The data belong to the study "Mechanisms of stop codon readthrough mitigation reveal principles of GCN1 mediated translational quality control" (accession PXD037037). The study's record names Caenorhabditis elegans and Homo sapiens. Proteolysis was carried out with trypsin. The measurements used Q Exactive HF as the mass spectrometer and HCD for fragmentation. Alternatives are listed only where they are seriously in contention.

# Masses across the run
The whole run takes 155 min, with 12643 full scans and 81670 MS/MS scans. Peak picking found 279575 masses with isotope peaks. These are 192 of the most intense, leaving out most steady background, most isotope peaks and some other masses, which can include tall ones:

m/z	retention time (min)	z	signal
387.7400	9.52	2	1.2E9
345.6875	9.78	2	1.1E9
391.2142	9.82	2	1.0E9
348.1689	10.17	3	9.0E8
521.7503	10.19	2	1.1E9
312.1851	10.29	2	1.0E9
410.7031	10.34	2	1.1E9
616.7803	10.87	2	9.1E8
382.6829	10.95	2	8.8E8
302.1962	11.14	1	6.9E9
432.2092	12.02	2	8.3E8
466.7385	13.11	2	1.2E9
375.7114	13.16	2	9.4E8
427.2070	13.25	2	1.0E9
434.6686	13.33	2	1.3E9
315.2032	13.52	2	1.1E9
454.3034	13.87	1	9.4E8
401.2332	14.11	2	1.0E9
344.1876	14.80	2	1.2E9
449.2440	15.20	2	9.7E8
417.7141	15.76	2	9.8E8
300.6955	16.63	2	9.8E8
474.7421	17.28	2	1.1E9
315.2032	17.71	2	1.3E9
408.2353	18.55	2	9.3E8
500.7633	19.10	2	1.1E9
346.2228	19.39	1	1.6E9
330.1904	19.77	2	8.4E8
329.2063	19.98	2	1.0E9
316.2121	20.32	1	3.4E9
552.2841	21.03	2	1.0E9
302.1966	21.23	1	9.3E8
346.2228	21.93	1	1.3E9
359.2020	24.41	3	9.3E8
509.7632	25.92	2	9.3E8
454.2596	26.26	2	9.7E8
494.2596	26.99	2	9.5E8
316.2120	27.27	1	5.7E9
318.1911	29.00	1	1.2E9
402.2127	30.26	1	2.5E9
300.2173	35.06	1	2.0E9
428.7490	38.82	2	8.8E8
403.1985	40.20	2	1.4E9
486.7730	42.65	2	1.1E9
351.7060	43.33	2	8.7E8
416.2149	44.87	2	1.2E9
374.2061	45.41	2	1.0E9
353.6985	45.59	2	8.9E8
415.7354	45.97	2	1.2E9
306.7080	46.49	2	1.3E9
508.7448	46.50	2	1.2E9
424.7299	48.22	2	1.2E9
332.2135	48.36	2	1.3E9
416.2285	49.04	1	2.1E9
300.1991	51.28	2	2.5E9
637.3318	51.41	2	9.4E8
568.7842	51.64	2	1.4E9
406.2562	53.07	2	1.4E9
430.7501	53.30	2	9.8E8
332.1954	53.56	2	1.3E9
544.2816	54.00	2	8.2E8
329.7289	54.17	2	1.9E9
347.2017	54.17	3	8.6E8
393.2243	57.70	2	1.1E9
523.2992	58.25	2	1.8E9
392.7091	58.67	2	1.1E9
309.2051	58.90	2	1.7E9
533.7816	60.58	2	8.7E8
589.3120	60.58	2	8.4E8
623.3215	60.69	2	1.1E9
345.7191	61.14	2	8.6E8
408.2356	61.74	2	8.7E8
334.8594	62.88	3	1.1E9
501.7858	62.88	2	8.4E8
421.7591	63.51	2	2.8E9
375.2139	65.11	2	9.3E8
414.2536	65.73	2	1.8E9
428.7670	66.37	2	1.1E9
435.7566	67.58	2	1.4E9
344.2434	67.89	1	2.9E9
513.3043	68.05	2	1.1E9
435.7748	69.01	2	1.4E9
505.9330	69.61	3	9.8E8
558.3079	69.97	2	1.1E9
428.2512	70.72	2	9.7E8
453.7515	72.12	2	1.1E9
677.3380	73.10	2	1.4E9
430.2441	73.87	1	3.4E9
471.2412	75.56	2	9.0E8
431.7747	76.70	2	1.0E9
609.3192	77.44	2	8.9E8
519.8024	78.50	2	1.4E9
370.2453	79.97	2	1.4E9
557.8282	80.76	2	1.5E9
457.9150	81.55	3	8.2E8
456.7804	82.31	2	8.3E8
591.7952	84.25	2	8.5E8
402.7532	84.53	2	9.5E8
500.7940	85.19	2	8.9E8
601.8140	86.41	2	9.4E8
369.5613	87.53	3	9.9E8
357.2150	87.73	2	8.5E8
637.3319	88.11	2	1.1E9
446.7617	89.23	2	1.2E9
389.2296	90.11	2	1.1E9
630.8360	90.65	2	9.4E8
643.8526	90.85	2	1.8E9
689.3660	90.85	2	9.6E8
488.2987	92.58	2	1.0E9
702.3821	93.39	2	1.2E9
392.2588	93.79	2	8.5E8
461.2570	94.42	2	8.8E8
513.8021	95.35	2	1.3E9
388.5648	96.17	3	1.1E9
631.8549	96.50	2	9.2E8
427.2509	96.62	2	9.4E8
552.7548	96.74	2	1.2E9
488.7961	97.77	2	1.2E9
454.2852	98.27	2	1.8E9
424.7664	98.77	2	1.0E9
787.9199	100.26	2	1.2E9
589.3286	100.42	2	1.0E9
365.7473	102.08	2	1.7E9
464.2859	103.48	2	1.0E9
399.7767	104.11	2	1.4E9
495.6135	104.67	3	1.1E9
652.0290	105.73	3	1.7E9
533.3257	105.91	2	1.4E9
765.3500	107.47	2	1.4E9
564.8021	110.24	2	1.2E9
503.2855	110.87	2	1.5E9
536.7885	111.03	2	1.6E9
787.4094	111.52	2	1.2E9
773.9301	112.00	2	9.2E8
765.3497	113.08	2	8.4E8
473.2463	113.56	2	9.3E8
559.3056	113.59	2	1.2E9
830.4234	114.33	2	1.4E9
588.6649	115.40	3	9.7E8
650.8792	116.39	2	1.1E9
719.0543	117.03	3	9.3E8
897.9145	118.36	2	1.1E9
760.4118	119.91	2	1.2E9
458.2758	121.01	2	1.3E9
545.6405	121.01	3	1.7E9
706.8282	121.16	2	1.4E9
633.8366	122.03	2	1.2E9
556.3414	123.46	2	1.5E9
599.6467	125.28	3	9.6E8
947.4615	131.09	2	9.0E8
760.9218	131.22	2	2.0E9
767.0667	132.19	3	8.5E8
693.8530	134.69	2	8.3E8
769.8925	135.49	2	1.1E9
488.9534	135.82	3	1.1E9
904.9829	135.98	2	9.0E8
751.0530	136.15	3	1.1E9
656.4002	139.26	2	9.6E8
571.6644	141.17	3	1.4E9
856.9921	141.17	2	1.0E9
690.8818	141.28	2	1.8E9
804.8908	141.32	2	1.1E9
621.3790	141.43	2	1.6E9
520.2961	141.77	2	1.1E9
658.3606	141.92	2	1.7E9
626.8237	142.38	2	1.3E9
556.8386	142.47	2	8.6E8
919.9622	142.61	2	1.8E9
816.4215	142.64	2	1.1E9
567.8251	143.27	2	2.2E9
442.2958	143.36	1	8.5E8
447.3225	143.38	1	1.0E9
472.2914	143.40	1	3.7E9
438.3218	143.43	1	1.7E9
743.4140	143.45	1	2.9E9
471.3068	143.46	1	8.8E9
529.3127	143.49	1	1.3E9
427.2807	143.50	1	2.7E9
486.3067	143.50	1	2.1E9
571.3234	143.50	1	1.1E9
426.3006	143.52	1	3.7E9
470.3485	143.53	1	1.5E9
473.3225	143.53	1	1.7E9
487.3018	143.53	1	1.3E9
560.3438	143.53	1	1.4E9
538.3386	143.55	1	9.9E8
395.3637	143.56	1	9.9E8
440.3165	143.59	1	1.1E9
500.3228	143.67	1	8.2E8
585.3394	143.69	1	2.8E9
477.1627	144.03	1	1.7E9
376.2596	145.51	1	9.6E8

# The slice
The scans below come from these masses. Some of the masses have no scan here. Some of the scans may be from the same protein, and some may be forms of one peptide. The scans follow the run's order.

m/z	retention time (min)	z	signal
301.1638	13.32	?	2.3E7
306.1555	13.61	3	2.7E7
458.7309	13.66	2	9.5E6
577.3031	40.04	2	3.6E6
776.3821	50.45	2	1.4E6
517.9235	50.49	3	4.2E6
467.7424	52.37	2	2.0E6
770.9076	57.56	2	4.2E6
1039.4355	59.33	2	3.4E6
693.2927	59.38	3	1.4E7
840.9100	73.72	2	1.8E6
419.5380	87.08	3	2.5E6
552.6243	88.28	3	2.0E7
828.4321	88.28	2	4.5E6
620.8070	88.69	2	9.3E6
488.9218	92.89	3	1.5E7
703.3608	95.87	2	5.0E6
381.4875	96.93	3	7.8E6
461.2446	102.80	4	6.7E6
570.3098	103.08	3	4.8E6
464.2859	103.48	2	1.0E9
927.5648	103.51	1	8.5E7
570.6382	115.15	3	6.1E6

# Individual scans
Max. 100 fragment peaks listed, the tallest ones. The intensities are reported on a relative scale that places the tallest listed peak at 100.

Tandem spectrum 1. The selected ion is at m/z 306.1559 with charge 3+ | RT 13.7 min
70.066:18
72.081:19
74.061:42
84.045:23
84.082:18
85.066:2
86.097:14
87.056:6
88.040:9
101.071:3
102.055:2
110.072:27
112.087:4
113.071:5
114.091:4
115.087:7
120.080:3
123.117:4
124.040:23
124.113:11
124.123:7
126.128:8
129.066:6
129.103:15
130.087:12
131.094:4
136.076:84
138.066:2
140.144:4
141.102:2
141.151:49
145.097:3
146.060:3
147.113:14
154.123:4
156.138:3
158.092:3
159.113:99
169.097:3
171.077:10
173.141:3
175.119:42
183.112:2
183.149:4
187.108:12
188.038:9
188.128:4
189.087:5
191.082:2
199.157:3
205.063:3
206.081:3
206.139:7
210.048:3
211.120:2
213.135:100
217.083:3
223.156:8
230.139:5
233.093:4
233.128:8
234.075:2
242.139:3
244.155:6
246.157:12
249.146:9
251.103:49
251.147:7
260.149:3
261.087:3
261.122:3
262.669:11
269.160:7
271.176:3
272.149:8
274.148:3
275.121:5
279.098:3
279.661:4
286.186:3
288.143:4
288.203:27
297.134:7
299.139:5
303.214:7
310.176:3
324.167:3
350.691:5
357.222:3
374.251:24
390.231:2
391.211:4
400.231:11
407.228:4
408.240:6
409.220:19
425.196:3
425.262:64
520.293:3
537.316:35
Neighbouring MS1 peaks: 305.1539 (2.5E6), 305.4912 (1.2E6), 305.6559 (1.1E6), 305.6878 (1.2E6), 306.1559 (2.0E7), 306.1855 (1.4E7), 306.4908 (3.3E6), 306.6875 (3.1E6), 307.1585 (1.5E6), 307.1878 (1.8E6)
Assignment: TDYYARK
Estimated probability: 0.99
Alternatives: none
Fragment ions: y1 at 147.11, y1^2 at 74.06, y2 at 303.21, y3 at 374.25, y4 at 537.32, y4^2 at 269.16, y5^2 at 350.69, b2 at 217.08, y1-H2O at 129.10, y1-NH3 at 130.09, y2-NH3 at 286.19, y3-NH3 at 357.22, y4-NH3 at 520.29, a2 at 189.09, internal-YAR at 391.21, Imm-K-NH3 at 84.08, Imm-D at 88.04, Imm-R-NH3 at 112.09, Imm-Y at 136.08

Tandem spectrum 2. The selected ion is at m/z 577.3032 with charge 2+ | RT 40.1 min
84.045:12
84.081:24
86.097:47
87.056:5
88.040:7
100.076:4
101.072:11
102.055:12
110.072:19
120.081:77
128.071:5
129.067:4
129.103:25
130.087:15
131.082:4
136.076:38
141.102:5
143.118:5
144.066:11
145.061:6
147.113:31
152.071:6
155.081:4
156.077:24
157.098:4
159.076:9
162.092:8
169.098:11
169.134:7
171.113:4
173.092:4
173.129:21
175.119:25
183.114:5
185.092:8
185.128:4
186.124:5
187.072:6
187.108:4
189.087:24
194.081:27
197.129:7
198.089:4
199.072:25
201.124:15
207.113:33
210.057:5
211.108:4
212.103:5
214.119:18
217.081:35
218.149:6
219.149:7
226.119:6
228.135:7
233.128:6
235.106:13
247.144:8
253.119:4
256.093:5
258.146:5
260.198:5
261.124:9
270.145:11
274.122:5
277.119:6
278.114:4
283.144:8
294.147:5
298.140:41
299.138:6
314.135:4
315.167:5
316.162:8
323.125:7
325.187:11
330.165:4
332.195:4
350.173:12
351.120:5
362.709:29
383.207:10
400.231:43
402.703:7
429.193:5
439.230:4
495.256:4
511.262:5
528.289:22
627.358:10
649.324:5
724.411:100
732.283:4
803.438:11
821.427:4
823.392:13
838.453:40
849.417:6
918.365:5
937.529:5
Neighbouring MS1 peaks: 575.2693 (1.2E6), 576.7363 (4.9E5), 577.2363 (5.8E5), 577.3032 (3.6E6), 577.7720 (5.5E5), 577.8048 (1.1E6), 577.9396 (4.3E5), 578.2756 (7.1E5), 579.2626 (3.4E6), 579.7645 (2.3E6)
Assignment: DTVNPVQPQR
Estimated probability: 0.99
Alternatives: none
Fragment ions: y1 at 175.12, y3 at 400.23, y4 at 528.29, y5 at 627.36, y6 at 724.41, y6^2 at 362.71, y7 at 838.45, y8 at 937.53, b2 at 217.08, y3-NH3 at 383.21, y4-NH3 at 511.26, y7-NH3 at 821.43, b2-H2O at 199.07, b3-H2O at 298.14, a1 at 88.04, a2 at 189.09, internal-TVN at 315.17, internal-PVQ at 325.19, internal-NPVQ at 439.23, Imm-Q-NH3 at 84.05, Imm-N at 87.06, Imm-Q at 101.07

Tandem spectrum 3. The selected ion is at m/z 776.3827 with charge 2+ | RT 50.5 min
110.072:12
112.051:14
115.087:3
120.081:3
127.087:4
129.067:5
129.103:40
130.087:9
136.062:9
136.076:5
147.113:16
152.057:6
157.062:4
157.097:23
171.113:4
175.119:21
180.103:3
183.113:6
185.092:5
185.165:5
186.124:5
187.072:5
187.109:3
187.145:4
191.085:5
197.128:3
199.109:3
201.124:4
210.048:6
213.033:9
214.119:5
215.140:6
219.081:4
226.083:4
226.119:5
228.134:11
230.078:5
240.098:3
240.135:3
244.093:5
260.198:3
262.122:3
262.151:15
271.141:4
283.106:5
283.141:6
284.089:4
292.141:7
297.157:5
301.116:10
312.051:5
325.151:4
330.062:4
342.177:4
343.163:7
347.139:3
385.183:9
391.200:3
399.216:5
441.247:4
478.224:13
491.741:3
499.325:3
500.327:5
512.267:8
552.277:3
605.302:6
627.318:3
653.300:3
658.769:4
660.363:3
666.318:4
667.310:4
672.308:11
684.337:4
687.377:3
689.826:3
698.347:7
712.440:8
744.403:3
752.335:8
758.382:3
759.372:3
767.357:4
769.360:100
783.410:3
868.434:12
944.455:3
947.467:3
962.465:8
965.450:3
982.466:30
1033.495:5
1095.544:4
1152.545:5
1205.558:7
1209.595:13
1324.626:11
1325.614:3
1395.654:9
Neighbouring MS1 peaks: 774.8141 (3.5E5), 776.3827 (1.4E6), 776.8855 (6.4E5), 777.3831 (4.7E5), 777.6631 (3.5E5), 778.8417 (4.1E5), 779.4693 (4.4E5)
Assignment: GVADGGINVPH[+57.0215]SESR
Estimated probability: 0.90
Alternatives: none
Fragment ions: y1 at 175.12, y2 at 262.15, y3 at 391.20, y4 at 478.22, y5 at 672.31, y6 at 769.36, y7 at 868.43, y8 at 982.47, y8^2 at 491.74, y9 at 1095.54, y11 at 1209.60, y11^2 at 605.30, y12 at 1324.63, y13 at 1395.65, y13^2 at 698.35, b2 at 157.10, b3 at 228.13, b4 at 343.16, b8 at 684.34, b9 at 783.41, y6-NH3 at 752.34, y8-NH3 at 965.45, y13-NH3^2 at 689.83, b4-H2O at 325.15, b7-H2O at 552.28, b8-H2O at 666.32, b8-NH3 at 667.31, a2 at 129.10, internal-VA at 171.11, internal-NV-CO at 186.12, internal-AD at 187.07, internal-VP at 197.13, internal-NV at 214.12, internal-DGG at 230.08, internal-ADG at 244.09, internal-PH[+57.0215] at 292.14, internal-ADGG at 301.12, internal-GGIN at 342.18, Imm-H at 110.07

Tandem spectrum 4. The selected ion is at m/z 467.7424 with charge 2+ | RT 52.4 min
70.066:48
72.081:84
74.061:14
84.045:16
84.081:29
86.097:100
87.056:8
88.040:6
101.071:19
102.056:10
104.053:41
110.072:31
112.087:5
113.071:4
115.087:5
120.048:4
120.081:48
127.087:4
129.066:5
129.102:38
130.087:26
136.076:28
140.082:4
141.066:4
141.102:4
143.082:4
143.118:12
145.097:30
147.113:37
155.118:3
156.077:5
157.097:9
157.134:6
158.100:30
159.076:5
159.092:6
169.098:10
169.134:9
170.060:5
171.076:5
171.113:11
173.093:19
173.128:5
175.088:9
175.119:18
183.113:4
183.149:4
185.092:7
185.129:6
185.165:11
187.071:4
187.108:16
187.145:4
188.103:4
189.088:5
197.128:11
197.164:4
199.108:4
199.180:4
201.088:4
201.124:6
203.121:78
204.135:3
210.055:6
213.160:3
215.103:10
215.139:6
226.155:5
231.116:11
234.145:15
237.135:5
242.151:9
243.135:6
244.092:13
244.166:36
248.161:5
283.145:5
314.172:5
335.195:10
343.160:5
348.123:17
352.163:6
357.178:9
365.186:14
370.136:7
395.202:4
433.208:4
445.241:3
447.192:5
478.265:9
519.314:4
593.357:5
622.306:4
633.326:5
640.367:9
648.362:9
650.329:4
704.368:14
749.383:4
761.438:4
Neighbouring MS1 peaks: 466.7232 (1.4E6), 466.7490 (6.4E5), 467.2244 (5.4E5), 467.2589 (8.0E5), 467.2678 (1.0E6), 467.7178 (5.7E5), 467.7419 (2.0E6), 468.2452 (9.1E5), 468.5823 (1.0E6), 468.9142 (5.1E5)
Assignment: MVAEM[+15.9949]IPK
Estimated probability: 0.90
Alternatives: none
Fragment ions: y1 at 147.11, y2 at 244.17, y5 at 633.33, y6 at 704.37, b2 at 231.12, y1-H2O at 129.10, y1-NH3 at 130.09, y2-H2O at 226.16, y6-CH4SO at 640.37, a2 at 203.12, internal-AEM[+15.9949] at 348.12, internal-VAEM[+15.9949] at 447.19, Imm-P at 70.07, Imm-V at 72.08, Imm-E-H2O at 84.05, Imm-K-NH3 at 84.08, Imm-L/I at 86.10, Imm-E at 102.06, Imm-M at 104.05

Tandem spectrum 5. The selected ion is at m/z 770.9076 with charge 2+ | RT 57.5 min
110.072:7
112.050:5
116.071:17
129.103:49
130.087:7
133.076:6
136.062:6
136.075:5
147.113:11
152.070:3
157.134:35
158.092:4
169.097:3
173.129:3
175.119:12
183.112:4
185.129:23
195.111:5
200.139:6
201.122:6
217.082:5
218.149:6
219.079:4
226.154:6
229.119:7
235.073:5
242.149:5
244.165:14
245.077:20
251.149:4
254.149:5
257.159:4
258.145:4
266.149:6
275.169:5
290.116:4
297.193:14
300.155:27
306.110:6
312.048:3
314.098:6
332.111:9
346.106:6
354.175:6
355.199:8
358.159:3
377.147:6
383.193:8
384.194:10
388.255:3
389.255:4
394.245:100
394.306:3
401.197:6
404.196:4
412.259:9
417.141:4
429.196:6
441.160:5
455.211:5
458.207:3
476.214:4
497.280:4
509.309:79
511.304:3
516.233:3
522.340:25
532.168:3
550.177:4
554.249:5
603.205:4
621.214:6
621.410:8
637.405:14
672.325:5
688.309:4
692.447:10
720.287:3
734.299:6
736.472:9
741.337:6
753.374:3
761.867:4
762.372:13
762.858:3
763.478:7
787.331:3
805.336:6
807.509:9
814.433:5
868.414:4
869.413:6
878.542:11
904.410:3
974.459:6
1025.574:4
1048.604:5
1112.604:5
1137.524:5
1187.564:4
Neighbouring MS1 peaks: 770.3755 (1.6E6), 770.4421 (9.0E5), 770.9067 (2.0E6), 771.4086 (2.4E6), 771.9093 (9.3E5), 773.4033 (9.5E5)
Assignment: ALDESM[+15.9949]AAVKPPAKP
Estimated probability: 0.99
Alternatives: none
Fragment ions: y1 at 116.07, y2 at 244.17, y4 at 412.26, y5 at 509.31, y6 at 637.41, y7 at 736.47, y8 at 807.51, y9 at 878.54, y10 at 1025.57, y11 at 1112.60, b2 at 185.13, b3 at 300.16, b4 at 429.20, b5 at 516.23, b7 at 734.30, b8 at 805.34, b9 at 904.41, y2-H2O at 226.15, y3-H2O at 297.19, y4-H2O at 394.25, b8-CH4SO at 741.34, b8-H2O at 787.33, a2 at 157.13, internal-AAV at 242.15, internal-PPA at 266.15, internal-M[+15.9949]AA at 290.12, internal-SM[+15.9949]A at 306.11, internal-DES-H2O at 314.10, internal-DES at 332.11, internal-LDE at 358.16, internal-SM[+15.9949]AA at 377.15

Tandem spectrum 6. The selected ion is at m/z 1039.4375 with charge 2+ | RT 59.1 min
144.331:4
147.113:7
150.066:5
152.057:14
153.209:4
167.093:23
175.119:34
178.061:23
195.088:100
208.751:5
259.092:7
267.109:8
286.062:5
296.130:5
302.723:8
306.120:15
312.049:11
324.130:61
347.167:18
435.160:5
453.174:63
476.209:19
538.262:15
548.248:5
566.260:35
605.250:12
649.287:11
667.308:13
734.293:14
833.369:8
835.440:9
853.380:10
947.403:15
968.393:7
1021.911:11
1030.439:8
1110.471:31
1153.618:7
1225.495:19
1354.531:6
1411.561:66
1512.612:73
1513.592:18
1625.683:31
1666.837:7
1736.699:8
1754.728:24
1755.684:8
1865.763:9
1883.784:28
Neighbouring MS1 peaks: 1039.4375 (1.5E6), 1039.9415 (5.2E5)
Assignment: GHEELTGEDYNVEEEGDR
Estimated probability: 0.99
Alternatives: none
Fragment ions: y1 at 175.12, y3 at 347.17, y4 at 476.21, y5 at 605.25, y6 at 734.29, y7 at 833.37, y8 at 947.40, y9 at 1110.47, y10 at 1225.50, y11 at 1354.53, y12 at 1411.56, y13 at 1512.61, y14 at 1625.68, y15 at 1754.73, y16 at 1883.78, b2 at 195.09, b3 at 324.13, b4 at 453.17, b5 at 566.26, b6 at 667.31, b8 at 853.38, b9 at 968.39, y15-H2O at 1736.70, y16-H2O at 1865.76, b3-H2O at 306.12, b4-H2O at 435.16, b5-H2O at 548.25, b6-H2O at 649.29, a2 at 167.09, a3 at 296.13, a5 at 538.26, precursor-H2O^2 at 1030.44, internal-EE at 259.09, internal-HE at 267.11

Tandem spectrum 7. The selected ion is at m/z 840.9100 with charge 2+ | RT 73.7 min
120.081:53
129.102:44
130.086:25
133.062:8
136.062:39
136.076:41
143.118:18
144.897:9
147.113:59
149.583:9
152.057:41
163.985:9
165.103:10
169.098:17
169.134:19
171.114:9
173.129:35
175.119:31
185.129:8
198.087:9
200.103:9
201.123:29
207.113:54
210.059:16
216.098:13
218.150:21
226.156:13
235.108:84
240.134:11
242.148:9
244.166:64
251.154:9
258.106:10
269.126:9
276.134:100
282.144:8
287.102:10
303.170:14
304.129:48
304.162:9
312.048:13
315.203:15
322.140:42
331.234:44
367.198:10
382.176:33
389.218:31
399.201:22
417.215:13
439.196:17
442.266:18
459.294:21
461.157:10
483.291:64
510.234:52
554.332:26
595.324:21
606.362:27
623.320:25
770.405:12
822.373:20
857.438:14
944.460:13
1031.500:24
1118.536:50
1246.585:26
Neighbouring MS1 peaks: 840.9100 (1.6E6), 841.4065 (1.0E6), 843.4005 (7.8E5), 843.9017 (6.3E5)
Assignment: SFSLQSSSSSEAPAAPK
Estimated probability: 0.99
Alternatives: none
Fragment ions: y1 at 147.11, y2 at 244.17, y3 at 315.20, y5 at 483.29, y6 at 554.33, y8 at 770.41, y9 at 857.44, y10 at 944.46, y11 at 1031.50, y12 at 1118.54, y13 at 1246.59, b2 at 235.11, b3 at 322.14, y1-H2O at 129.10, y1-NH3 at 130.09, y2-H2O at 226.16, b3-H2O at 304.13, b4-H2O at 417.22, a2 at 207.11, internal-AP at 169.10, internal-SL-CO at 173.13, internal-QS-H2O at 198.09, internal-SL at 201.12, internal-QS at 216.10, internal-APA at 240.13, internal-LQ at 242.15, Imm-F at 120.08

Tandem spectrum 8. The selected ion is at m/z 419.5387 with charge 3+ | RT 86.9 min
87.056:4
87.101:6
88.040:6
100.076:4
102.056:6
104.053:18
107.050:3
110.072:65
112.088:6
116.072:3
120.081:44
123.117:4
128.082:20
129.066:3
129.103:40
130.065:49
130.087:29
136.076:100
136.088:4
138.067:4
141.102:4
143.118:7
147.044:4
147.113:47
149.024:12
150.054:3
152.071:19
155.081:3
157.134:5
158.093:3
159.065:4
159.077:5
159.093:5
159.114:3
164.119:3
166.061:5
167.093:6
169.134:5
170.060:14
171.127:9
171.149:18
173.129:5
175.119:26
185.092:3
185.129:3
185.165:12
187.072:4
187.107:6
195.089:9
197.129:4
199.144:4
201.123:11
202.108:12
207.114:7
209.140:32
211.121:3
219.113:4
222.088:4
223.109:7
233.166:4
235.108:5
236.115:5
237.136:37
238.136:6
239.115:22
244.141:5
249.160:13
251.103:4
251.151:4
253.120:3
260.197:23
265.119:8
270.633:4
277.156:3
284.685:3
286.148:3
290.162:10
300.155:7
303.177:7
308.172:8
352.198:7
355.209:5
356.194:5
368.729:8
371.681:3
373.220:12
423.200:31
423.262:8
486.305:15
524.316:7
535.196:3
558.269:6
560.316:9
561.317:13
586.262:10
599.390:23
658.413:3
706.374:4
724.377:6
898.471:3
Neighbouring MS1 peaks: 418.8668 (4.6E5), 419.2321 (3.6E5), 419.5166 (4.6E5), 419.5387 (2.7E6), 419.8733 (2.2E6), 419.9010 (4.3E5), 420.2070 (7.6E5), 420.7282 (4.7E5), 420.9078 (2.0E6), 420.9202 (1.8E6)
Assignment: HVADYM[+15.9949]TYLK
Estimated probability: 0.99
Alternatives: none
Fragment ions: y1 at 147.11, y2 at 260.20, y3 at 423.26, b2 at 237.14, b3 at 308.17, b4 at 423.20, b5 at 586.26, y1-H2O at 129.10, y1-NH3 at 130.09, b3-H2O at 290.16, a2 at 209.14, a5 at 558.27, Imm-D at 88.04, Imm-M at 104.05, Imm-H at 110.07, Imm-Y at 136.08

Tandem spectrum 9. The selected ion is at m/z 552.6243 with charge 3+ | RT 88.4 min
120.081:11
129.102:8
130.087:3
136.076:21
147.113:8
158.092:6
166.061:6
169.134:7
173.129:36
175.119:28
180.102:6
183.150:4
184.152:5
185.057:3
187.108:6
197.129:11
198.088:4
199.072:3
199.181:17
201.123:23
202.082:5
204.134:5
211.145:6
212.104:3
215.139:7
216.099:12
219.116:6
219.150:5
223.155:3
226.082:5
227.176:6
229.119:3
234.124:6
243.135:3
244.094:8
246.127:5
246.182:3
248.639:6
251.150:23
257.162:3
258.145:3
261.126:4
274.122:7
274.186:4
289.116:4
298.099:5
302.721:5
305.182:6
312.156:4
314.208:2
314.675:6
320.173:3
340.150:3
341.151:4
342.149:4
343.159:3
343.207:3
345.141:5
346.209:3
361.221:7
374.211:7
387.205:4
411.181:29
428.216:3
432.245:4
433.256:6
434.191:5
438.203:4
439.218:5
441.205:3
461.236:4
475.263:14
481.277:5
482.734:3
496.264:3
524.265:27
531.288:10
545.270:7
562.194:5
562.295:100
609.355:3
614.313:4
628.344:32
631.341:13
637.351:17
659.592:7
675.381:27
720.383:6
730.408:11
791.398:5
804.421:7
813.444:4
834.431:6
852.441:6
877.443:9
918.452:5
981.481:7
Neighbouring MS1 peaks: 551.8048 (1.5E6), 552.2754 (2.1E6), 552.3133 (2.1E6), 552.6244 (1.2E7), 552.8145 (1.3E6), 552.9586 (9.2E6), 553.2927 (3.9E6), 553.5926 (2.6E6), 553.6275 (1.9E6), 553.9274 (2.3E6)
Assignment: IHC[+57.0215]LITNEISNSVR
Estimated probability: 0.99
Alternatives: none
Fragment ions: y1 at 175.12, y2 at 274.19, y3 at 361.22, y4 at 475.26, y5 at 562.30, y6 at 675.38, y7 at 804.42, b2 at 251.15, b3 at 411.18, b4 at 524.27, b5 at 637.35, b7 at 852.44, b8 at 981.48, y1-NH3 at 158.09, y2-NH3 at 257.16, y3-H2O at 343.21, y5-NH3 at 545.27, b6-H2O at 720.38, b7-H2O at 834.43, b8-NH3^2 at 482.73, a2 at 223.16, a5 at 609.36, internal-SNS at 289.12, internal-TNE at 345.14, internal-C[+57.0215]LI at 387.21

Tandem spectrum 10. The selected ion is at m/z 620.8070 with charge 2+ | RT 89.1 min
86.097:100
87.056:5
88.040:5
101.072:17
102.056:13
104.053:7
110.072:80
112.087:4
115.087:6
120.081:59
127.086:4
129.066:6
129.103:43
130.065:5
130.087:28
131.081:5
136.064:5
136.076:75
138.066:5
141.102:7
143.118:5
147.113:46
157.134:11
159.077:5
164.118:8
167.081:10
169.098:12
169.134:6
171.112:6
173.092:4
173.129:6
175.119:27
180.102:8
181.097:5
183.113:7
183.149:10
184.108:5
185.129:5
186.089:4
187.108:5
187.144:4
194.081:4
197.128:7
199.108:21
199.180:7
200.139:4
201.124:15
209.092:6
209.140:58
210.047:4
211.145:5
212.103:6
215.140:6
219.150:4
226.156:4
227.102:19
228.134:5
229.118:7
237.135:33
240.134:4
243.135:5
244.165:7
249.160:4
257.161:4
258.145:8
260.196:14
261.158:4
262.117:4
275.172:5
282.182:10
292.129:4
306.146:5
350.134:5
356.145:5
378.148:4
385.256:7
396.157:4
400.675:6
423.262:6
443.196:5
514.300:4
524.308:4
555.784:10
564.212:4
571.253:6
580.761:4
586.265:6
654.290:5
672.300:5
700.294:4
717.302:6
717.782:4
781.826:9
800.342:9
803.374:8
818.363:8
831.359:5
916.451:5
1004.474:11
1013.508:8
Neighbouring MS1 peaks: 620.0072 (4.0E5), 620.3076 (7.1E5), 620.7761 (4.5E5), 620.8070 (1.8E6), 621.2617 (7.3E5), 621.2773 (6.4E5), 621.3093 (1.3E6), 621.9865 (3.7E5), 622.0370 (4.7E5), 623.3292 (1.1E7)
Compared with scan 8, this peptide measures about 15.99 Da lighter. Recurring here: that scan's b2, b5, y1, y2 and y3.
Assignment: HVADYMTYLK
Estimated probability: 0.99
Alternatives: none
Fragment ions: y1 at 147.11, y2 at 260.20, y3 at 423.26, y4 at 524.31, y8 at 1004.47, b2 at 237.14, b5 at 586.27, b6 at 717.30, b7 at 818.36, y1-H2O at 129.10, y1-NH3 at 130.09, b7-H2O at 800.34, b7-H2O^2 at 400.68, a2 at 209.14, internal-VA-CO at 143.12, internal-VA at 171.11, internal-ADY at 350.13, internal-YMT-H2O at 378.15, internal-YMT at 396.16, Imm-L/I at 86.10, Imm-D at 88.04, Imm-M at 104.05, Imm-H at 110.07, Imm-Y at 136.08

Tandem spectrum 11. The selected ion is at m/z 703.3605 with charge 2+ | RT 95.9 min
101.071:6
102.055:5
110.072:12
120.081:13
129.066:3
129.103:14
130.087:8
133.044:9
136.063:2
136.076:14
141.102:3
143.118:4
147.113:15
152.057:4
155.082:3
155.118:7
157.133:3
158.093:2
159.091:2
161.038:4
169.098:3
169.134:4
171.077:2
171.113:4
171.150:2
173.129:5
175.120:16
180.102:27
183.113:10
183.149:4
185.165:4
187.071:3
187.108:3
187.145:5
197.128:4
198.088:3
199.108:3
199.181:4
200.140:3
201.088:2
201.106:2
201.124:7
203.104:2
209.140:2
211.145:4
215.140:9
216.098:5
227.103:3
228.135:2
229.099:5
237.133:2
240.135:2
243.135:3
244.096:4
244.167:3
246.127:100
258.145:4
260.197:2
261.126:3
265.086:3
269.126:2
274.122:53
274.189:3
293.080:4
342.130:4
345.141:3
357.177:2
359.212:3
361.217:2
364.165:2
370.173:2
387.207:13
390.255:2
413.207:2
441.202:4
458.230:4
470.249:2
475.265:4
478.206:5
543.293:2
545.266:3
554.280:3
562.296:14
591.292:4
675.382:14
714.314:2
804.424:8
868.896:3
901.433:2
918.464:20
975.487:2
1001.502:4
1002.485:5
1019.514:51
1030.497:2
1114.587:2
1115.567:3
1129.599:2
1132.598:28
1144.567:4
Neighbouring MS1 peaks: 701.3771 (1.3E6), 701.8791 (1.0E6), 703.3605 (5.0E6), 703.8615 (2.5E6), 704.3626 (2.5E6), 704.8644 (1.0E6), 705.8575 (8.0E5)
Against scan 9, the neutral mass is about 250.14 Da lighter. Recurring here: that scan's y1, y2, y3, y4, y5, y6 and y7. Shifted by that mass: that scan's b4 to 274.12 (b2 here), b5 to 387.21 (b3 here).
Assignment: C[+57.0215]LITNEISNSVR
Estimated probability: 0.99
Alternatives: none
Fragment ions: y1 at 175.12, y2 at 274.19, y3 at 361.22, y4 at 475.27, y5 at 562.30, y6 at 675.38, y7 at 804.42, y8 at 918.46, y9 at 1019.51, y10 at 1132.60, b2 at 274.12, b3 at 387.21, y1-NH3 at 158.09, y5-NH3 at 545.27, y8-NH3 at 901.43, y9-H2O at 1001.50, y9-NH3 at 1002.49, y10-H2O at 1114.59, y10-NH3 at 1115.57, b4-H2O at 470.25, b6-NH3 at 714.31, a1 at 133.04, a2 at 246.13, a3 at 359.21, internal-SV-H2O at 169.10, internal-IS-CO at 173.13, internal-IS-H2O at 183.11, internal-SV at 187.11, internal-IT-CO at 187.15, internal-IT-H2O at 197.13, internal-TN-H2O at 198.09, internal-IS at 201.12, internal-IT at 215.14, internal-TN at 216.10, internal-EI at 243.14, internal-TNE at 345.14, internal-NEI at 357.18, Imm-E at 102.06

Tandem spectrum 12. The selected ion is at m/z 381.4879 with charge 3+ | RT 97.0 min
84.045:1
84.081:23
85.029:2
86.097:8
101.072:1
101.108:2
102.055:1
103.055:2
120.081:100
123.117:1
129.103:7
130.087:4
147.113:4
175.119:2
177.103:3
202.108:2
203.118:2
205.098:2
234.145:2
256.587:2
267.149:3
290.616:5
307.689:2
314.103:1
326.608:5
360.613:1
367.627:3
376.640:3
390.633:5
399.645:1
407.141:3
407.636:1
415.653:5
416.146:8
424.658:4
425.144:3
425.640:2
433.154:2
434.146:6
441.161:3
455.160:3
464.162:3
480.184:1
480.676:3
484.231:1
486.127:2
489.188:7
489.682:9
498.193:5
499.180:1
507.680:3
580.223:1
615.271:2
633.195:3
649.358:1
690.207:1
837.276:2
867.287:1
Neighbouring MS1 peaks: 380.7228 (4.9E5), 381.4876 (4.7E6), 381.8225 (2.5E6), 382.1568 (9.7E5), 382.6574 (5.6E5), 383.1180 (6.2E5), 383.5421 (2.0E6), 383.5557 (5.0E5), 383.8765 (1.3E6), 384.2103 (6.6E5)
Assignment: FFGFDQESK plus a calcium ion in place of two protons (+37.947 Da), site not determined
Estimated probability: 0.90
Alternatives: none
Fragment ions: y1 at 147.11, y2 at 234.15, y7^2 at 424.66, y8^2 at 498.19, y1-H2O at 129.10, y1-NH3 at 130.09, y5-NH3^2 at 314.10, y7-H2O^2 at 415.65, y7-NH3^2 at 416.15, y8-H2O^2 at 489.19, y8-NH3^2 at 489.68, a2 at 267.15, internal-FG-CO at 177.10, internal-FG at 205.10, internal-GFD[+37.9469]Q at 486.13, Imm-E-H2O at 84.05, Imm-K-NH3 at 84.08, Imm-Q at 101.07, Imm-K at 101.11, Imm-E at 102.06, Imm-F at 120.08

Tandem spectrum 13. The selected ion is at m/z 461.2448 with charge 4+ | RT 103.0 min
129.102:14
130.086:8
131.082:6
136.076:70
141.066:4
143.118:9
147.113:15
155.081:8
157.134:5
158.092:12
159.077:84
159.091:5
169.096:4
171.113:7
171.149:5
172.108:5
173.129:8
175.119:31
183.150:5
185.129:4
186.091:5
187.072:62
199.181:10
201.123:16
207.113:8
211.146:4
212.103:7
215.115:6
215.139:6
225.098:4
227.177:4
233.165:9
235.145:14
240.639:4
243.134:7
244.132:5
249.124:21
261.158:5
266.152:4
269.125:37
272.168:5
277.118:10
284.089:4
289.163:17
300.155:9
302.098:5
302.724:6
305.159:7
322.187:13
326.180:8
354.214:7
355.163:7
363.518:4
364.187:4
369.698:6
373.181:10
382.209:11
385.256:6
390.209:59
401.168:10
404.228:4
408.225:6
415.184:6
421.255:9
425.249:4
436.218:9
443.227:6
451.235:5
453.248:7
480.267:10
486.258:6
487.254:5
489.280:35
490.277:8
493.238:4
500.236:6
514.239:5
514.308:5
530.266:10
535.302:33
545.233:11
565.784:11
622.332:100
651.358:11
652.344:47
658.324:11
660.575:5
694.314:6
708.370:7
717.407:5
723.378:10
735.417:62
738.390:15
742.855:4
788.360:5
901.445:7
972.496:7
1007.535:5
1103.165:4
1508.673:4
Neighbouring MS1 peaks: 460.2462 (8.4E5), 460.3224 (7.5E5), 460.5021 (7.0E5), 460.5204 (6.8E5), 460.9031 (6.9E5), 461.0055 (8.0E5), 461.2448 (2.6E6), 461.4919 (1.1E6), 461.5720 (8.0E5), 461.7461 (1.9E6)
Assignment: IEGDVVVASAYSHELPR
Estimated probability: 0.90
Alternatives: none
Fragment ions: y1 at 175.12, y2 at 272.17, y3 at 385.26, y5 at 651.36, y5^2 at 326.18, y6 at 738.39, y6^2 at 369.70, y7 at 901.45, y7^2 at 451.24, y8 at 972.50, y9^2 at 530.27, y10^2 at 565.78, b2 at 243.13, b3 at 300.16, b4 at 415.18, y1-NH3 at 158.09, a2 at 215.14, Imm-Y at 136.08

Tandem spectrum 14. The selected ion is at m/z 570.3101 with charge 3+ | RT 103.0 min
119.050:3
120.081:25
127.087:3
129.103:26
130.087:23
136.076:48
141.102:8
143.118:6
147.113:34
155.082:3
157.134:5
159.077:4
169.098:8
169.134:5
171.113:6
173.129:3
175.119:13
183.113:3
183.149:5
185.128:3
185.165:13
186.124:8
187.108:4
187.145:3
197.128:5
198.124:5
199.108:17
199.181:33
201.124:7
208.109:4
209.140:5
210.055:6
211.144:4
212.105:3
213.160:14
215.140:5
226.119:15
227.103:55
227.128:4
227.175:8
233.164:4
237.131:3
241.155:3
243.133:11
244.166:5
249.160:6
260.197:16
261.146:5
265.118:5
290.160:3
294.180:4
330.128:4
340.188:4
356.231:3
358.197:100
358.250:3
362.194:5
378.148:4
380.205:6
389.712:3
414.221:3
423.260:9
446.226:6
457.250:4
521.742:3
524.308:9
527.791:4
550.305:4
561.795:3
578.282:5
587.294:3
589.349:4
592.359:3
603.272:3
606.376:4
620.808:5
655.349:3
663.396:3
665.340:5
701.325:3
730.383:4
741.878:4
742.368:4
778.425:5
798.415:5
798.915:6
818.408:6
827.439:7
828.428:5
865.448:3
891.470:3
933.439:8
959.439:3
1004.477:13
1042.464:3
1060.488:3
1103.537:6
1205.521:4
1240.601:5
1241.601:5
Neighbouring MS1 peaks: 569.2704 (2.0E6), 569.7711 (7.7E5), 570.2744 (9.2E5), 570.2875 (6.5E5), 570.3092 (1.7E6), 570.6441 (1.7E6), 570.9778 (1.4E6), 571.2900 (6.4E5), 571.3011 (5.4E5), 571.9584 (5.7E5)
Against scan 10, the neutral mass is about 468.31 Da heavier. The peaks in common include scan 10's y1, y2, y3, y4 and y8.
Assignment: ILGK[+57.0215]HVADYMTYLK
Estimated probability: 0.75
Alternatives: anything else (confidence 0.25)
Fragment ions: y1 at 147.11, y2 at 260.20, y3 at 423.26, y4 at 524.31, y5 at 655.35, y6 at 818.41, y7 at 933.44, y8 at 1004.48, y9 at 1103.54, y10 at 1240.60, y10^2 at 620.81, y12^2 at 741.88, y13^2 at 798.42, b2 at 227.18, b5 at 606.38, b9^2 at 527.79, y1-H2O at 129.10, y1-NH3 at 130.09, b5-NH3 at 589.35, a2 at 199.18, internal-LGK[+57.0215] at 356.23, internal-GK[+57.0215]H at 380.21, Imm-Y at 136.08, y13^2 isotope at 798.92, y10 isotope at 1241.60

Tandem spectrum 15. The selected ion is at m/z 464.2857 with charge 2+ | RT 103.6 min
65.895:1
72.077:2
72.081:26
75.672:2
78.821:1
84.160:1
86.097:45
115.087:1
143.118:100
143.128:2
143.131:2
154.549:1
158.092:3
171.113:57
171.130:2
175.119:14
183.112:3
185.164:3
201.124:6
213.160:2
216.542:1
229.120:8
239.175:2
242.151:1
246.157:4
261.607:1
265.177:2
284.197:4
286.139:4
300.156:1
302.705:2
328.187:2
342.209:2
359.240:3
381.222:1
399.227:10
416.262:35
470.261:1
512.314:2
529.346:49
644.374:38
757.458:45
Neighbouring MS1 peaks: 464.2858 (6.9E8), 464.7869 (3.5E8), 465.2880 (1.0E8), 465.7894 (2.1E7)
Assignment: AVLDIGLAR
Estimated probability: 0.99
Alternatives: none
Fragment ions: y1 at 175.12, y2 at 246.16, y3 at 359.24, y4 at 416.26, y5 at 529.35, y5^2 at 265.18, y6 at 644.37, y7 at 757.46, b2 at 171.11, b3 at 284.20, b4 at 399.23, b5 at 512.31, y1-NH3 at 158.09, a2 at 143.12, internal-VL-CO at 185.16, internal-LD-CO at 201.12, internal-VL at 213.16, internal-LD at 229.12, internal-GLA at 242.15, internal-DIG at 286.14, internal-VLD at 328.19, Imm-V at 72.08, Imm-L/I at 86.10

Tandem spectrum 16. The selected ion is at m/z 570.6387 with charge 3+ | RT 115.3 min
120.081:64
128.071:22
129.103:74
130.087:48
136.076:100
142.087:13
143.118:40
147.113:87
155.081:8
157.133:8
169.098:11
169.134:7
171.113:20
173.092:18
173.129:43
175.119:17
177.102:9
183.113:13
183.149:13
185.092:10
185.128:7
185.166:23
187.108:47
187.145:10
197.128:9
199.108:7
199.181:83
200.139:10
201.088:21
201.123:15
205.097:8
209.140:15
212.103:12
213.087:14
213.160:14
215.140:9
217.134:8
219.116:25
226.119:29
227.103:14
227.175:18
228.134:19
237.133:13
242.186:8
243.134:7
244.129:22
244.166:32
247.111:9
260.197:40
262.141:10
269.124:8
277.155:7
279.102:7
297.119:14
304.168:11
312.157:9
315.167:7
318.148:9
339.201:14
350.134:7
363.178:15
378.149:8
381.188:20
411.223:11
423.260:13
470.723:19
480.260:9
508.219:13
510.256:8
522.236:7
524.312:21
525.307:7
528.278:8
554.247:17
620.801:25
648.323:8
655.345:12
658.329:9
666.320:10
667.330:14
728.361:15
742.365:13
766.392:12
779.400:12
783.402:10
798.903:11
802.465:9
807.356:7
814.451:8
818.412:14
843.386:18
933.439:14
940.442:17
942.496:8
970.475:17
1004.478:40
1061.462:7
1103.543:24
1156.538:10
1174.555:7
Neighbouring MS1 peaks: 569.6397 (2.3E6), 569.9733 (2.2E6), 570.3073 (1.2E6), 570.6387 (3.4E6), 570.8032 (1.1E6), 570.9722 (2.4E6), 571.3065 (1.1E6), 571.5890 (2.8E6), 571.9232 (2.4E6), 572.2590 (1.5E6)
Against scan 10, this peptide measures about 469.29 Da heavier. The peaks in common include scan 10's y1, y2, y3, y4 and y8.
Assignment: ILGK[+58.0055]HVADYMTYLK
Estimated probability: 0.75
Alternatives: anything else (confidence 0.25)
Fragment ions: y1 at 147.11, y2 at 260.20, y3 at 423.26, y4 at 524.31, y5 at 655.35, y6 at 818.41, y7 at 933.44, y8 at 1004.48, y9 at 1103.54, y10^2 at 620.80, y12^2 at 742.37, y13^2 at 798.90, b2 at 227.18, b9^2 at 528.28, y1-H2O at 129.10, y1-NH3 at 130.09, y2-H2O at 242.19, a2 at 199.18, internal-ADY at 350.13, internal-GK[+58.0055]H at 381.19, internal-GK[+58.0055]HV at 480.26, Imm-Y at 136.08

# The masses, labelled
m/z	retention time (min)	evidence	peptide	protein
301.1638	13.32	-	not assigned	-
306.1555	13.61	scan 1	TDYYARK	rpl-5 (or a close relative)
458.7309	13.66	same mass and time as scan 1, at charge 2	TDYYARK	rpl-5 (or a close relative)
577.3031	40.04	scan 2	DTVNPVQPQR	rab-10
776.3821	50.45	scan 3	GVADGGINVPH[+57.0215]SESR	rpl-5
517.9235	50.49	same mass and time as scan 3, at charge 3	GVADGGINVPH[+57.0215]SESR	rpl-5
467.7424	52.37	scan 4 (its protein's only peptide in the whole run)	MVAEM[+15.9949]IPK	F37F2.2 (rests on one peptide)
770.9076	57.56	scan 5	ALDESM[+15.9949]AAVKPPAKP	gyg-2
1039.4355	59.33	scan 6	GHEELTGEDYNVEEEGDR	rpl-5
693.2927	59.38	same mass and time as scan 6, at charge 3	GHEELTGEDYNVEEEGDR	rpl-5
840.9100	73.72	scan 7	SFSLQSSSSSEAPAAPK	gyg-2
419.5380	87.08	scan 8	HVADYM[+15.9949]TYLK	rpl-5
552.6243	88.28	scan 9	IHC[+57.0215]LITNEISNSVR	gyg-2
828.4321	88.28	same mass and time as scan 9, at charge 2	IHC[+57.0215]LITNEISNSVR	gyg-2
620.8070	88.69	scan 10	HVADYMTYLK	rpl-5
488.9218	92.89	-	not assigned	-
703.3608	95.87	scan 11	C[+57.0215]LITNEISNSVR	gyg-2
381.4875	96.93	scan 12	FFGFDQESK, carrying a calcium ion in place of two protons (+37.947 Da) at an undetermined site	rpl-5
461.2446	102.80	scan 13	IEGDVVVASAYSHELPR	rpl-5
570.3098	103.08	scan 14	ILGK[+57.0215]HVADYMTYLK (uncertain)	rpl-5, if the peptide is right
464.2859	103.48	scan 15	AVLDIGLAR	rpl-5
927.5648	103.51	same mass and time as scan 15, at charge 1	AVLDIGLAR	rpl-5
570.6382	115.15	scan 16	ILGK[+58.0055]HVADYMTYLK (uncertain)	rpl-5, if the peptide is right

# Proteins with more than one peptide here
- Scans 1, 3, 6, 8, 10, 12, 13 and 15: 7 peptides of Large ribosomal subunit protein uL18 (rpl-5, P49405). These scans cover residues 28-34, 69-85, 121-138, 143-151, 164-187 and 202-211 of its 293 residues. 1 of the peptides could also come from a close relative. Scans 14 and 16 may belong here too.
- Scans 5, 7, 9 and 11: 4 peptides of glycogenin glucosyltransferase (gyg-2, O45819). These scans cover residues 34-47, 239-255 and 286-300 of its 300 residues.